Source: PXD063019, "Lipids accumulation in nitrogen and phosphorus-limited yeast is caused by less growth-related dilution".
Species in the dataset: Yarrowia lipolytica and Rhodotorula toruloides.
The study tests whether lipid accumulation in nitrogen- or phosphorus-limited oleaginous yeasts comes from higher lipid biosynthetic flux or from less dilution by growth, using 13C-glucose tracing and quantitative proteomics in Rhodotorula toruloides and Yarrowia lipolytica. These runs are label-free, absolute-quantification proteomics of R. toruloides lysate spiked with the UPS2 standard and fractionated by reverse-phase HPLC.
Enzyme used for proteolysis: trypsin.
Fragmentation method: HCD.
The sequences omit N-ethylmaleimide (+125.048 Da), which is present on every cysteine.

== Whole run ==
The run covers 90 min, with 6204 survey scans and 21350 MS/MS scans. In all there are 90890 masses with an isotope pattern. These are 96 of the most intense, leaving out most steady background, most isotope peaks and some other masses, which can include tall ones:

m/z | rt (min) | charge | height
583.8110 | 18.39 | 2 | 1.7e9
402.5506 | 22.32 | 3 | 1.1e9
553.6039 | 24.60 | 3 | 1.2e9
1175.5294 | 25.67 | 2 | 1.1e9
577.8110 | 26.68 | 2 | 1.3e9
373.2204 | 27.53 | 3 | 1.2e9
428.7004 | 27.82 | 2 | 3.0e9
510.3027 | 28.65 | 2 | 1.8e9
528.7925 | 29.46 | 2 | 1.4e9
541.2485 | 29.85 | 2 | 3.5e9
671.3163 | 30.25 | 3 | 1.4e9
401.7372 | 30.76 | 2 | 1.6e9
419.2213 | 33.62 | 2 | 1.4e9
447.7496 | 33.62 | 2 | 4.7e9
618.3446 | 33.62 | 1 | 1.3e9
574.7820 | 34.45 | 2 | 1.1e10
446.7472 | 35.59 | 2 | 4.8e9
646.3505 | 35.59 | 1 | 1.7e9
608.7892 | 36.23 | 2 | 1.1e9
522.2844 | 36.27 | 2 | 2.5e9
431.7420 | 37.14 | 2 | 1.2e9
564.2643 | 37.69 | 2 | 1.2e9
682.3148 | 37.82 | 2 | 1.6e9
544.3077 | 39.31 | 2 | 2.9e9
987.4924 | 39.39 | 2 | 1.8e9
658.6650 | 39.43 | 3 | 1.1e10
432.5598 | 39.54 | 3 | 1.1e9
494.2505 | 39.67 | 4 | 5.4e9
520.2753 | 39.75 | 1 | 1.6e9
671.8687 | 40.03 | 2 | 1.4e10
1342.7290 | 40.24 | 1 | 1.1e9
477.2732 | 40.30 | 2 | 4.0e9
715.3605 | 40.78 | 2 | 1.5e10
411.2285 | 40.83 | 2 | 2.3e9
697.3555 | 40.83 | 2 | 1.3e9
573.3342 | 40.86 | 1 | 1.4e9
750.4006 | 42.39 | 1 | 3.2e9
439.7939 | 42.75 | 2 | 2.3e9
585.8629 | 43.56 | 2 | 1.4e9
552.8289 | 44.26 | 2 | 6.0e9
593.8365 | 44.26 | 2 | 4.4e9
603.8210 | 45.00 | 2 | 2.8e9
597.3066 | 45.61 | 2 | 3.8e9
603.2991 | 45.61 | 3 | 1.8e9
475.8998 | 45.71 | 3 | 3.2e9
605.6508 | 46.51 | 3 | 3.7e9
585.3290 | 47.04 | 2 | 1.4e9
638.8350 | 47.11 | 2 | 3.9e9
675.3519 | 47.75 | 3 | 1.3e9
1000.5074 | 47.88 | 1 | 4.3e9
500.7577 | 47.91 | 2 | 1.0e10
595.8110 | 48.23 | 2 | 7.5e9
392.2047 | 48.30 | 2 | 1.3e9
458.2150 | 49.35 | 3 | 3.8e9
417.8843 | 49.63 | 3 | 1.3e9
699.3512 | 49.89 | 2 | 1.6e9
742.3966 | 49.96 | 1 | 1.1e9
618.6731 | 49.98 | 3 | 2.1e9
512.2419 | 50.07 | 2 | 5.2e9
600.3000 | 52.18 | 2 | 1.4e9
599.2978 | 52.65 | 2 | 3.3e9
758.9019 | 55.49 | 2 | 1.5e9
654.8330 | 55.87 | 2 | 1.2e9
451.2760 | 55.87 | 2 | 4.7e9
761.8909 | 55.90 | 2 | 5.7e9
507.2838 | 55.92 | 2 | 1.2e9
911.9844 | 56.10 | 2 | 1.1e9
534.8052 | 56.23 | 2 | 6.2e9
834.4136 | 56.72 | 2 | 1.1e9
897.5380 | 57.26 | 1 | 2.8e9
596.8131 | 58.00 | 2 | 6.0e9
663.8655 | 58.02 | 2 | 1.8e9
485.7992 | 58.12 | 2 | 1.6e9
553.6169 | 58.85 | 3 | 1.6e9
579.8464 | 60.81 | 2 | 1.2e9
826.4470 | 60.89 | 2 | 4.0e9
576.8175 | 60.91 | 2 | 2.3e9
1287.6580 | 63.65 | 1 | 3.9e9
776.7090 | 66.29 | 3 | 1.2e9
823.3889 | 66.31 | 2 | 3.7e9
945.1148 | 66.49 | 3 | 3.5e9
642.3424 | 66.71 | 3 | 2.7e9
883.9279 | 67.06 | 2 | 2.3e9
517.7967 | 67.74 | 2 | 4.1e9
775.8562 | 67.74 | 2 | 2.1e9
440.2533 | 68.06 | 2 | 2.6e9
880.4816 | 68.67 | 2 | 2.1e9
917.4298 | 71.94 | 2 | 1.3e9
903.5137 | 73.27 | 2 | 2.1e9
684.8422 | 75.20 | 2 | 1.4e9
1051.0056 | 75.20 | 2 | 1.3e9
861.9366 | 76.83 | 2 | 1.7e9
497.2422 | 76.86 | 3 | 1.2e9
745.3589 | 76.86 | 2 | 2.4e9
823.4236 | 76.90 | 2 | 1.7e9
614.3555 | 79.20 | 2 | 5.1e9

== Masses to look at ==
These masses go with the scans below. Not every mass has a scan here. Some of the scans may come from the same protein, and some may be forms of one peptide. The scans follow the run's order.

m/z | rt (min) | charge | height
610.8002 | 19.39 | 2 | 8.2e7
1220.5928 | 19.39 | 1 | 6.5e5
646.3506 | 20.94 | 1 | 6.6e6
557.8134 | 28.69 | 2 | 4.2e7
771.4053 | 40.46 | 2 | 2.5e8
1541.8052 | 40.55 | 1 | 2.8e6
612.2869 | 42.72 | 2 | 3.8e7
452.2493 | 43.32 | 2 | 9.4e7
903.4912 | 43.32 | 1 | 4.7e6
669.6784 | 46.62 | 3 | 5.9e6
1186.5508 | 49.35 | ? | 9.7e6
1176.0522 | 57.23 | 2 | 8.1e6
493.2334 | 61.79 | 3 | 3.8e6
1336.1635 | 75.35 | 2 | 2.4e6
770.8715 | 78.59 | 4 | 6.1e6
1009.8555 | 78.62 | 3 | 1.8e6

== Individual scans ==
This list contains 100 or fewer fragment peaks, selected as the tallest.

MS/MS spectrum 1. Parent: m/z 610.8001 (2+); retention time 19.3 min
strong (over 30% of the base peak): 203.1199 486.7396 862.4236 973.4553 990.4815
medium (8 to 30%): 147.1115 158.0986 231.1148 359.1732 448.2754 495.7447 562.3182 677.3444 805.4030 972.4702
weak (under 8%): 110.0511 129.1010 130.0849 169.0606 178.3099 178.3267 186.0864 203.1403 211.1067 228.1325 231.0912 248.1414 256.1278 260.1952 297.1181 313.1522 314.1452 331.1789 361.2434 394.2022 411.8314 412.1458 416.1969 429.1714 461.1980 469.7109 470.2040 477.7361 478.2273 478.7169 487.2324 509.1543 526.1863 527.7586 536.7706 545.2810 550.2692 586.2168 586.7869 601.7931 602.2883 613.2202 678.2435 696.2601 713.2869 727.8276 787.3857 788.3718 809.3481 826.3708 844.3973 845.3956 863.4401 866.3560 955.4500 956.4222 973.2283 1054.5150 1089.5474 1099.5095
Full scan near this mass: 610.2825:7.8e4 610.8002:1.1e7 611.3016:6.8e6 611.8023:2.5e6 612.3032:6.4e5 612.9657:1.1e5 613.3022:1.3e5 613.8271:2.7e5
Hits:
1) MVQGQDNSTIK - very high, 99%
Protein: BY PROTMAP: gi|472584386|gb|EMS21980.1| mRNA binding post-transcriptional regulator (Csx1) [Rhodosporidium toruloides NP11] gi|647395277|emb|CDR36570.1| RHTO0S02e03928g1_1 [Rhodosporidium toruloides] (FGENESH: predicted gene_8.385, A0A0K3CG20)
Annotation:
147.11,y1+
260.20,y2+
361.24,y3+
448.28,y4+
562.32,y5+
677.34,y6+
805.40,y7+
862.42,y8+
990.48,y9+
495.74,y9++
1089.55,y10+
545.28,y10++
231.11,b2+
359.17,b3+
416.20,b4+
129.10,y1-H2O+
130.08,y1-NH3+
787.39,y7-H2O+
788.37,y7-NH3+
394.20,y7-H2O++
845.40,y8-NH3+
972.47,y9-H2O+
973.46,y9-NH3+
486.74,y9-H2O++
487.23,y9-NH3++
536.77,y10-NH3++
203.12,a2+
331.18,a3+
601.79,parent-H2O++
602.29,parent-NH3++
186.09,QG internal
228.13,VQ internal
314.15,QGQ internal
429.17,QGQD internal

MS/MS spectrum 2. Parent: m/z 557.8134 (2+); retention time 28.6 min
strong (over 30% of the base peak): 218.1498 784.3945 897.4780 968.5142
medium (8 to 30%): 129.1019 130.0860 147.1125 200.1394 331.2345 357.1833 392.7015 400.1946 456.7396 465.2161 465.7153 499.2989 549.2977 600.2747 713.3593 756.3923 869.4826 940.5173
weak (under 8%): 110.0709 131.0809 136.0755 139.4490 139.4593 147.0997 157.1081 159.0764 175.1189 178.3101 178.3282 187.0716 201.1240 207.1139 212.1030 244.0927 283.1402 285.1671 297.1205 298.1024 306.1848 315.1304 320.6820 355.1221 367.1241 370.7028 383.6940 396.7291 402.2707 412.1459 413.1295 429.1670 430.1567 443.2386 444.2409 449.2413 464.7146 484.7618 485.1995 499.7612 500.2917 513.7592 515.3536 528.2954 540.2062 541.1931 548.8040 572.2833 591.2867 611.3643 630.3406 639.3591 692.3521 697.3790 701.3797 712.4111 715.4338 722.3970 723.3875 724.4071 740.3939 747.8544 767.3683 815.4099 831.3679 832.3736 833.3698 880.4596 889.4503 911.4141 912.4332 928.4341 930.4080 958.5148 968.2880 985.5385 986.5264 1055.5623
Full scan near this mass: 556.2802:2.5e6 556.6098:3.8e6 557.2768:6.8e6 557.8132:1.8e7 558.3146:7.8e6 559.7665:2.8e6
Hits:
1) RQDAELAIAK - very high, 99%
Protein: BY PROTMAP: gi|472584386|gb|EMS21980.1| mRNA binding post-transcriptional regulator (Csx1) [Rhodosporidium toruloides NP11] gi|647395277|emb|CDR36570.1| RHTO0S02e03928g1_1 [Rhodosporidium toruloides] (FGENESH: predicted gene_8.385, A0A0K3CG20)
Annotation:
147.11,y1+
218.15,y2+
331.23,y3+
402.27,y4+
515.35,y5+
715.43,y7+
958.51,y9+
285.17,b2+
400.19,b3+
600.27,b5+
713.36,b6+
357.18,b6++
784.39,b7+
392.70,b7++
897.48,b8+
449.24,b8++
968.51,b9+
484.76,b9++
129.10,y1-H2O+
130.09,y1-NH3+
200.14,y2-H2O+
201.12,y2-NH3+
940.52,y9-H2O+
767.37,b7-NH3+
383.69,b7-H2O++
880.46,b8-NH3+
869.48,a8+
548.80,parent-H2O++
549.30,parent-NH3++
159.08,DA-CO internal
187.07,DA internal
244.09,QD internal
315.13,QDA internal

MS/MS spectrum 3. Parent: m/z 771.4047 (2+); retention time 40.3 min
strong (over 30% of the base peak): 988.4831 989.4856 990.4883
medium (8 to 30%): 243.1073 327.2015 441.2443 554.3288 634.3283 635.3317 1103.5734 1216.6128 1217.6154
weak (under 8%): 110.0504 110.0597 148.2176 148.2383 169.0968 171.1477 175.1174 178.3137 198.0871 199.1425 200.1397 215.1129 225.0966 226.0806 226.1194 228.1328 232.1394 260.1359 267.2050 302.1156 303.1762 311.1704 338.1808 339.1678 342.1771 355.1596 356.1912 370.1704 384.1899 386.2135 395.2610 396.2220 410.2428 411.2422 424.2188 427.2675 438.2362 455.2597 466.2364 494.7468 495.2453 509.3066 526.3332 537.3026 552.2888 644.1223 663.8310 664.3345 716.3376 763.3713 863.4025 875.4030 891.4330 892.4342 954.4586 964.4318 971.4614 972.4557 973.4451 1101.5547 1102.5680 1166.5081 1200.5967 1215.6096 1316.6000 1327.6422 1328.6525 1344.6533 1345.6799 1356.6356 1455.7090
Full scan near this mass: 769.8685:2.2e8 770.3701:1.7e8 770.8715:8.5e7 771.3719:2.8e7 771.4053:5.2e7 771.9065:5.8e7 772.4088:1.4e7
Hits:
1) VVQNLPQEPAYAGR - very high, 99%
Protein: BY PROTMAP: gi|472586995|gb|EMS24494.1| differentiation regulator, Nrd1 [Rhodosporidium toruloides NP11] gi|647394820|emb|CDR36054.1| RHTO0S01e13190g1_1 [Rhodosporidium toruloides] (FGENESH: predicted gene_2.321, A0A0K3CDQ9)
Annotation:
175.12,y1+
232.14,y2+
303.18,y3+
466.24,y4+
634.33,y6+
763.37,y7+
891.43,y8+
988.48,y9+
494.75,y9++
1101.55,y10+
1215.61,y11+
199.14,b2+
327.20,b3+
441.24,b4+
554.33,b5+
215.11,y2-NH3+
971.46,y9-NH3+
663.83,y12-NH3++
424.22,b4-NH3+
537.30,b5-NH3+
171.15,a2+
526.33,a5+
342.18,VQN internal
355.16,PQE internal
356.19,QNL internal
455.26,VQNL internal

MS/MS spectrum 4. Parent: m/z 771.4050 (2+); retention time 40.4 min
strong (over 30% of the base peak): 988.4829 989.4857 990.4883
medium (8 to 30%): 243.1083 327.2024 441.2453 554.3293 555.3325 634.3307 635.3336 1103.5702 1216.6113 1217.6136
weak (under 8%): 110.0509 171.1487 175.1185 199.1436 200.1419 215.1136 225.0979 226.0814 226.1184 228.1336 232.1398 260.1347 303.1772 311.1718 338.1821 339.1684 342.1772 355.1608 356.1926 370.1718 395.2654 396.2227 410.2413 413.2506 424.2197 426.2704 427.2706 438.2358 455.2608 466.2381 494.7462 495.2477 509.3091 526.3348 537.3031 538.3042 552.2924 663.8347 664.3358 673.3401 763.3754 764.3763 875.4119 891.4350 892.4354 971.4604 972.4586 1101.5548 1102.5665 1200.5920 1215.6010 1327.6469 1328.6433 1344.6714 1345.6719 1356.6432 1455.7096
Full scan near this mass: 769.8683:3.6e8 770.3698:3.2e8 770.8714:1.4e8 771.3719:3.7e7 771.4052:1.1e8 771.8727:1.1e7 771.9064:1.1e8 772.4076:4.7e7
The same precursor as scan 3 and at about the same time. The peaks in common include scan 3's y3+, y4+, y6+, y7+, y8+, y9+, y9++ and y11+.
Hits:
1) VVQNLPQEPAYAGR - very high, 99%
Protein: BY PROTMAP: gi|472586995|gb|EMS24494.1| differentiation regulator, Nrd1 [Rhodosporidium toruloides NP11] gi|647394820|emb|CDR36054.1| RHTO0S01e13190g1_1 [Rhodosporidium toruloides] (FGENESH: predicted gene_2.321, A0A0K3CDQ9)
Annotation:
175.12,y1+
232.14,y2+
303.18,y3+
466.24,y4+
634.33,y6+
763.38,y7+
891.44,y8+
988.48,y9+
494.75,y9++
1215.60,y11+
199.14,b2+
327.20,b3+
441.25,b4+
554.33,b5+
215.11,y2-NH3+
971.46,y9-NH3+
424.22,b4-NH3+
537.30,b5-NH3+
171.15,a2+
413.25,a4+
526.33,a5+
342.18,VQN internal
355.16,PQE internal
356.19,QNL internal
455.26,VQNL internal

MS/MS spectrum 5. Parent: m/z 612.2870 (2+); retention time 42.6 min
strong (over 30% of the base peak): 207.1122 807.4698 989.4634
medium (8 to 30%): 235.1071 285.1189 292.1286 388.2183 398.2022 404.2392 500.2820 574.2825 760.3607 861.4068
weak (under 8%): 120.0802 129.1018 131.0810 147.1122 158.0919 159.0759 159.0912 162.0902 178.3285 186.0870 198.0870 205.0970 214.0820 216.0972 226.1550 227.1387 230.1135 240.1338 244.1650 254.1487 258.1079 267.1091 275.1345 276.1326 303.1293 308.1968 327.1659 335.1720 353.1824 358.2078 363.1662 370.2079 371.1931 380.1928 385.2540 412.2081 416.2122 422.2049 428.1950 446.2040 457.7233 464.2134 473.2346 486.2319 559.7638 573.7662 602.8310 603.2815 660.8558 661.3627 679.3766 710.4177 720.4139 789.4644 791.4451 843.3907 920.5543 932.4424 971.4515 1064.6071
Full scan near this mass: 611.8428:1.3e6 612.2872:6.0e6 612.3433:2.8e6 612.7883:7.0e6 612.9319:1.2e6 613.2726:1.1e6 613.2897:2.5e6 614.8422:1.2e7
Hits:
1) SFGATWTDNPK - very high, 99%
Protein: BY PROTMAP: gi|472586802|gb|EMS24321.1| BRCT domain protein Brc1 [Rhodosporidium toruloides NP11] gi|647398214|emb|CDR41900.1| RHTO0S06e07624g1_1 [Rhodosporidium toruloides] (FGENESH: predicted gene_3.485, A0A0K3CBA2)
Annotation:
147.11,y1+
244.17,y2+
358.21,y3+
473.23,y4+
574.28,y5+
760.36,y6+
861.41,y7+
932.44,y8+
989.46,y9+
235.11,b2+
292.13,b3+
363.17,b4+
464.21,b5+
129.10,y1-H2O+
226.16,y2-H2O+
227.14,y2-NH3+
843.39,y7-H2O+
422.20,y7-H2O++
457.72,y8-H2O++
971.45,y9-H2O+
486.23,y9-H2O++
559.76,y10-H2O++
446.20,b5-H2O+
207.11,a2+
335.17,a4+
603.28,parent-H2O++
205.10,FG internal
230.11,GAT internal
276.13,FGA internal
120.08,imm(F)
159.09,imm(W)
Probable second peptide in the scan: ASGSIPPLPAGQK (2+), giving b2+ 159.08, b3+ 216.10, b4+ 303.13, b5+ 416.21, y5+ 500.28, y7+ 710.42, y8+ 807.47, y9+ 920.55, y11+ 1064.61

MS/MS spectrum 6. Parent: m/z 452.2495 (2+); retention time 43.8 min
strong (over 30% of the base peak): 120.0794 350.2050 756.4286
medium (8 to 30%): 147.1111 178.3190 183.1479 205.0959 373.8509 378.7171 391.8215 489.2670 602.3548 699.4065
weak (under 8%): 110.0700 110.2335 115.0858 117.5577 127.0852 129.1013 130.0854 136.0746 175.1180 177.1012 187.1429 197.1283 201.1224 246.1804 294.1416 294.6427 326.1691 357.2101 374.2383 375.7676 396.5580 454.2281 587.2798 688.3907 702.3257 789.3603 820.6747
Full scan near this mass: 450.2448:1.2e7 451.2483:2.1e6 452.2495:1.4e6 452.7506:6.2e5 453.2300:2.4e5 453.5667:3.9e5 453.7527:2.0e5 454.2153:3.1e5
Hits:
1) FGPIDQVK - very high, 99%
Protein: BY PROTMAP: gi|472586995|gb|EMS24494.1| differentiation regulator, Nrd1 [Rhodosporidium toruloides NP11] gi|647394820|emb|CDR36054.1| RHTO0S01e13190g1_1 [Rhodosporidium toruloides] (FGENESH: predicted gene_2.321, A0A0K3CDQ9)
Annotation:
147.11,y1+
246.18,y2+
374.24,y3+
489.27,y4+
602.35,y5+
699.41,y6+
350.21,y6++
756.43,y7+
378.72,y7++
205.10,b2+
129.10,y1-H2O+
130.09,y1-NH3+
357.21,y3-NH3+
177.10,a2+
326.17,PID internal
454.23,PIDQ internal
120.08,imm(F)

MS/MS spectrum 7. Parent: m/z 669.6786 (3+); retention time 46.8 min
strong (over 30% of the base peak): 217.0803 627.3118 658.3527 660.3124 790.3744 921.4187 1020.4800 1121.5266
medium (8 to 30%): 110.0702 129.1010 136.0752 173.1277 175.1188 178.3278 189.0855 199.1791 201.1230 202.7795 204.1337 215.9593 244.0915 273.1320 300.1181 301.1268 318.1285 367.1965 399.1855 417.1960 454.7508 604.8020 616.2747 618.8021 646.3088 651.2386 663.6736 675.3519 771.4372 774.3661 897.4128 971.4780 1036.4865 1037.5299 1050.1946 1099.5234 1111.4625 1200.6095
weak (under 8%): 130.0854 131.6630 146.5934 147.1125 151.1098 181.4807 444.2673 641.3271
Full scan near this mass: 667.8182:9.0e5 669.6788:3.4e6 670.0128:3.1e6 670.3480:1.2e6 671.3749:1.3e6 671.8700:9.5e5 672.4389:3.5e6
Hits:
1) RSSLDSPLDQHLGTVPER - high, 90%
Protein: Uncharacterized protein (FGENESH: predicted gene_1.135, A0A0K3C3Z9)
Annotation:
175.12,y1+
658.35,y6+
771.44,y7+
454.75,y8++
646.31,b6+
971.48,b9+
618.80,b11++
675.35,b12++
641.33,y6-NH3+
663.67,parent-H2O+++
300.12,DSP internal
110.07,imm(H)

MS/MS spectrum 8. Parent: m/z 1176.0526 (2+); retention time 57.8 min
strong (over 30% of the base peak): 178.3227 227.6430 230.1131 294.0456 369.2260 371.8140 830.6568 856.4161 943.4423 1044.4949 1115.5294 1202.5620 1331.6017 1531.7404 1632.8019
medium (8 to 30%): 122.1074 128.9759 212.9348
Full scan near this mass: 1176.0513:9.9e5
Hits:
1) SAALTGSMTSLESATSPSSSEPPR - high, 90%
Protein: BY PROTMAP: gi|472584386|gb|EMS21980.1| mRNA binding post-transcriptional regulator (Csx1) [Rhodosporidium toruloides NP11] gi|647395277|emb|CDR36570.1| RHTO0S02e03928g1_1 [Rhodosporidium toruloides] (FGENESH: predicted gene_8.385, A0A0K3CG20)
Annotation:
369.23,y3+
856.42,y8+
943.44,y9+
1044.49,y10+
1115.53,y11+
1202.56,y12+
1331.60,y13+
1531.74,y15+
230.11,b3+

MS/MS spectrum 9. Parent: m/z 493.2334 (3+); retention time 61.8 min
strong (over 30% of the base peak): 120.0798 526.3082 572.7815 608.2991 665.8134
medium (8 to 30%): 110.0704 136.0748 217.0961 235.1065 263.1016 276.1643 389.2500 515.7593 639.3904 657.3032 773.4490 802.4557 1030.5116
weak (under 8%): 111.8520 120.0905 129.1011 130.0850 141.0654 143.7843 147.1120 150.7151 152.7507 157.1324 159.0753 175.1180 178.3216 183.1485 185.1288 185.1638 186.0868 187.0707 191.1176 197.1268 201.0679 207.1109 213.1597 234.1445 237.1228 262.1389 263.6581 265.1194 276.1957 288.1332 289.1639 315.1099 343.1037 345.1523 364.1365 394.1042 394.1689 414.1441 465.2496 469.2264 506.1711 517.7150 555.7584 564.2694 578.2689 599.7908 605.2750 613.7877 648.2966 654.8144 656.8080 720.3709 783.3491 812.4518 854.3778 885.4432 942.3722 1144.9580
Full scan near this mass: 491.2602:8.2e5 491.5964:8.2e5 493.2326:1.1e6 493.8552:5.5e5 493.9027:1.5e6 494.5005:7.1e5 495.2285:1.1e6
Hits:
1) FDANCYIHLTR - very high, 99%
Protein: Alpha/Beta hydrolase fold (AAT19DRAFT_12513, A0A2T0AGH7)
Annotation:
175.12,y1+
276.16,y2+
389.25,y3+
526.31,y4+
263.66,y4++
639.39,y5+
802.46,y6+
1030.51,y7+
515.76,y7++
572.78,y8++
608.30,y9++
665.81,y10++
263.10,b2+
564.27,y8-NH3++
599.79,y9-NH3++
656.81,y10-H2O++
657.30,y10-NH3++
235.11,a2+
159.08,DA-CO internal
186.09,AN internal
187.07,DA internal
315.11,NC-CO internal
343.10,NC internal
414.14,ANC internal
506.17,NCY internal
110.07,imm(H)
120.08,imm(F)
136.07,imm(Y)

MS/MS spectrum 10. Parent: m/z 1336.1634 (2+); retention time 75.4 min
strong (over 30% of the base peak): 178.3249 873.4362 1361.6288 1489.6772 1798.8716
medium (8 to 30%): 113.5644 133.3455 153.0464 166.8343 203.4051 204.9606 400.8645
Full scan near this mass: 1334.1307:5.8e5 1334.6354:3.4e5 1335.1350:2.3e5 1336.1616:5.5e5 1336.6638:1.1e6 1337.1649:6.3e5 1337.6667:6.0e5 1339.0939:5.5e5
Hits:
1) LPEIYAGEPLVQPGEGEANQGFEVK - low, 60%
2) none of these - low, 40%
Protein: Alpha/Beta hydrolase fold (AAT19DRAFT_12513, A0A2T0AGH7), if the peptide is right
Annotation:
1361.63,y13+
1489.68,y14+
1798.87,y17+
873.44,b8+

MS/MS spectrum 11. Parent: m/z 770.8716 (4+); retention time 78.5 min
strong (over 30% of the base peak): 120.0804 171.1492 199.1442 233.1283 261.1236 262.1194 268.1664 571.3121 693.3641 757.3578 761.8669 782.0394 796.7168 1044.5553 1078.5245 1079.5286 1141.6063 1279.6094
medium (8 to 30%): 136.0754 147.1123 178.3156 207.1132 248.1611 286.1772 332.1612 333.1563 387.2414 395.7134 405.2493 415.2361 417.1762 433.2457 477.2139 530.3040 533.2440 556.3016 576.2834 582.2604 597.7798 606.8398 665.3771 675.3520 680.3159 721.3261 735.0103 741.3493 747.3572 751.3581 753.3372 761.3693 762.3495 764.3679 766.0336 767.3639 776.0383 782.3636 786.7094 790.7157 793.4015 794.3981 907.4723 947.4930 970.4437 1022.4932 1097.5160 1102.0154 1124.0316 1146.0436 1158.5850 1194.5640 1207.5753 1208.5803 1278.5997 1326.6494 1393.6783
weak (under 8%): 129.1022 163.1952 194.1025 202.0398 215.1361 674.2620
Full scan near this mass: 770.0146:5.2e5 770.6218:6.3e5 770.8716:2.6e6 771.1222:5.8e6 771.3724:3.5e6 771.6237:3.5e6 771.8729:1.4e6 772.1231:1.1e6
Hits: unknown

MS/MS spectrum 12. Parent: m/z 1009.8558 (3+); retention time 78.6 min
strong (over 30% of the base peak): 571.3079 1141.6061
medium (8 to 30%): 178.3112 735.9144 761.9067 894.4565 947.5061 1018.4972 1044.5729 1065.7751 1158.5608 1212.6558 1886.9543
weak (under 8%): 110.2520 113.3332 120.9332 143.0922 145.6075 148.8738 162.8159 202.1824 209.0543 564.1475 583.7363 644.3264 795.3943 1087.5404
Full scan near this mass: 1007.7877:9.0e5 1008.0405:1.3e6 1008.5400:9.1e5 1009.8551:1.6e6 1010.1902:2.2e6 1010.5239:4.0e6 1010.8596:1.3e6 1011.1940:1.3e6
Hits:
1) VVSFPYPPPSSPLATSTSAPPSGDEIVVTK - low, 60%
2) none of these - low, 40%
Protein: RHTO0S09e07382g1_1 (RHTO0S_09e07382g, A0A061B5A1), if the peptide is right
Annotation:
947.51,y9+
1044.57,y10+
1141.61,y11+
571.31,y11++
1212.66,y12+
1158.56,b11+
1886.95,b19+

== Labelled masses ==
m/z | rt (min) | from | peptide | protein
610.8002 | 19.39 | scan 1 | MVQGQDNSTIK | BY PROTMAP: gi|472584386|gb|EMS21980.1| mRNA binding post-transcriptional regulator (Csx1) [Rhodosporidium toruloides NP11] gi|647395277|emb|CDR36570.1| RHTO0S02e03928g1_1 [Rhodosporidium toruloides] (A0A0K3CG20)
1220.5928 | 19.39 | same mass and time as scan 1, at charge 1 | MVQGQDNSTIK | BY PROTMAP: gi|472584386|gb|EMS21980.1| mRNA binding post-transcriptional regulator (Csx1) [Rhodosporidium toruloides NP11] gi|647395277|emb|CDR36570.1| RHTO0S02e03928g1_1 [Rhodosporidium toruloides] (A0A0K3CG20)
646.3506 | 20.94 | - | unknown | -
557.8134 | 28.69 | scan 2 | RQDAELAIAK | BY PROTMAP: gi|472584386|gb|EMS21980.1| mRNA binding post-transcriptional regulator (Csx1) [Rhodosporidium toruloides NP11] gi|647395277|emb|CDR36570.1| RHTO0S02e03928g1_1 [Rhodosporidium toruloides] (A0A0K3CG20)
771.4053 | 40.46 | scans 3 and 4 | VVQNLPQEPAYAGR | BY PROTMAP: gi|472586995|gb|EMS24494.1| differentiation regulator, Nrd1 [Rhodosporidium toruloides NP11] gi|647394820|emb|CDR36054.1| RHTO0S01e13190g1_1 [Rhodosporidium toruloides] (A0A0K3CDQ9)
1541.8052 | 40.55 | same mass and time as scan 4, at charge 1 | VVQNLPQEPAYAGR | BY PROTMAP: gi|472586995|gb|EMS24494.1| differentiation regulator, Nrd1 [Rhodosporidium toruloides NP11] gi|647394820|emb|CDR36054.1| RHTO0S01e13190g1_1 [Rhodosporidium toruloides] (A0A0K3CDQ9)
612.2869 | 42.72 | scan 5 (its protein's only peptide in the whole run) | SFGATWTDNPK | BY PROTMAP: gi|472586802|gb|EMS24321.1| BRCT domain protein Brc1 [Rhodosporidium toruloides NP11] gi|647398214|emb|CDR41900.1| RHTO0S06e07624g1_1 [Rhodosporidium toruloides] (A0A0K3CBA2) (rests on one peptide)
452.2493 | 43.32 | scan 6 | FGPIDQVK | BY PROTMAP: gi|472586995|gb|EMS24494.1| differentiation regulator, Nrd1 [Rhodosporidium toruloides NP11] gi|647394820|emb|CDR36054.1| RHTO0S01e13190g1_1 [Rhodosporidium toruloides] (A0A0K3CDQ9)
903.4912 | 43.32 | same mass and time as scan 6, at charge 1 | FGPIDQVK | BY PROTMAP: gi|472586995|gb|EMS24494.1| differentiation regulator, Nrd1 [Rhodosporidium toruloides NP11] gi|647394820|emb|CDR36054.1| RHTO0S01e13190g1_1 [Rhodosporidium toruloides] (A0A0K3CDQ9)
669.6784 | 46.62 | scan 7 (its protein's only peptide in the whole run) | RSSLDSPLDQHLGTVPER | Uncharacterized protein (A0A0K3C3Z9) (rests on one peptide)
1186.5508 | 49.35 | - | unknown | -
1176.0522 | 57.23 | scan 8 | SAALTGSMTSLESATSPSSSEPPR | BY PROTMAP: gi|472584386|gb|EMS21980.1| mRNA binding post-transcriptional regulator (Csx1) [Rhodosporidium toruloides NP11] gi|647395277|emb|CDR36570.1| RHTO0S02e03928g1_1 [Rhodosporidium toruloides] (A0A0K3CG20)
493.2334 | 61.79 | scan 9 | FDANCYIHLTR | Alpha/Beta hydrolase fold (A0A2T0AGH7)
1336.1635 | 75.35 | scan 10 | LPEIYAGEPLVQPGEGEANQGFEVK (uncertain) | Alpha/Beta hydrolase fold (A0A2T0AGH7), if the peptide is right
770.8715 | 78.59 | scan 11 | unknown | -
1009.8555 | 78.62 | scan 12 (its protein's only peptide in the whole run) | VVSFPYPPPSSPLATSTSAPPSGDEIVVTK (uncertain) | RHTO0S09e07382g1_1 (A0A061B5A1), if the peptide is right (rests on one peptide)

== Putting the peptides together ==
- Scans 1, 2 and 8: 3 peptides of BY PROTMAP: gi|472584386|gb|EMS21980.1| mRNA binding post-transcriptional regulator (Csx1) [Rhodosporidium toruloides NP11] gi|647395277|emb|CDR36570.1| RHTO0S02e03928g1_1 [Rhodosporidium toruloides] (FGENESH: predicted gene_8.385, A0A0K3CG20). These scans cover residues 688-697, 742-752 and 841-864 of its 1074 residues.
- Scans 3, 4 and 6: 2 peptides of BY PROTMAP: gi|472586995|gb|EMS24494.1| differentiation regulator, Nrd1 [Rhodosporidium toruloides NP11] gi|647394820|emb|CDR36054.1| RHTO0S01e13190g1_1 [Rhodosporidium toruloides] (FGENESH: predicted gene_2.321, A0A0K3CDQ9). These scans cover residues 408-415 and 436-449 of its 777 residues.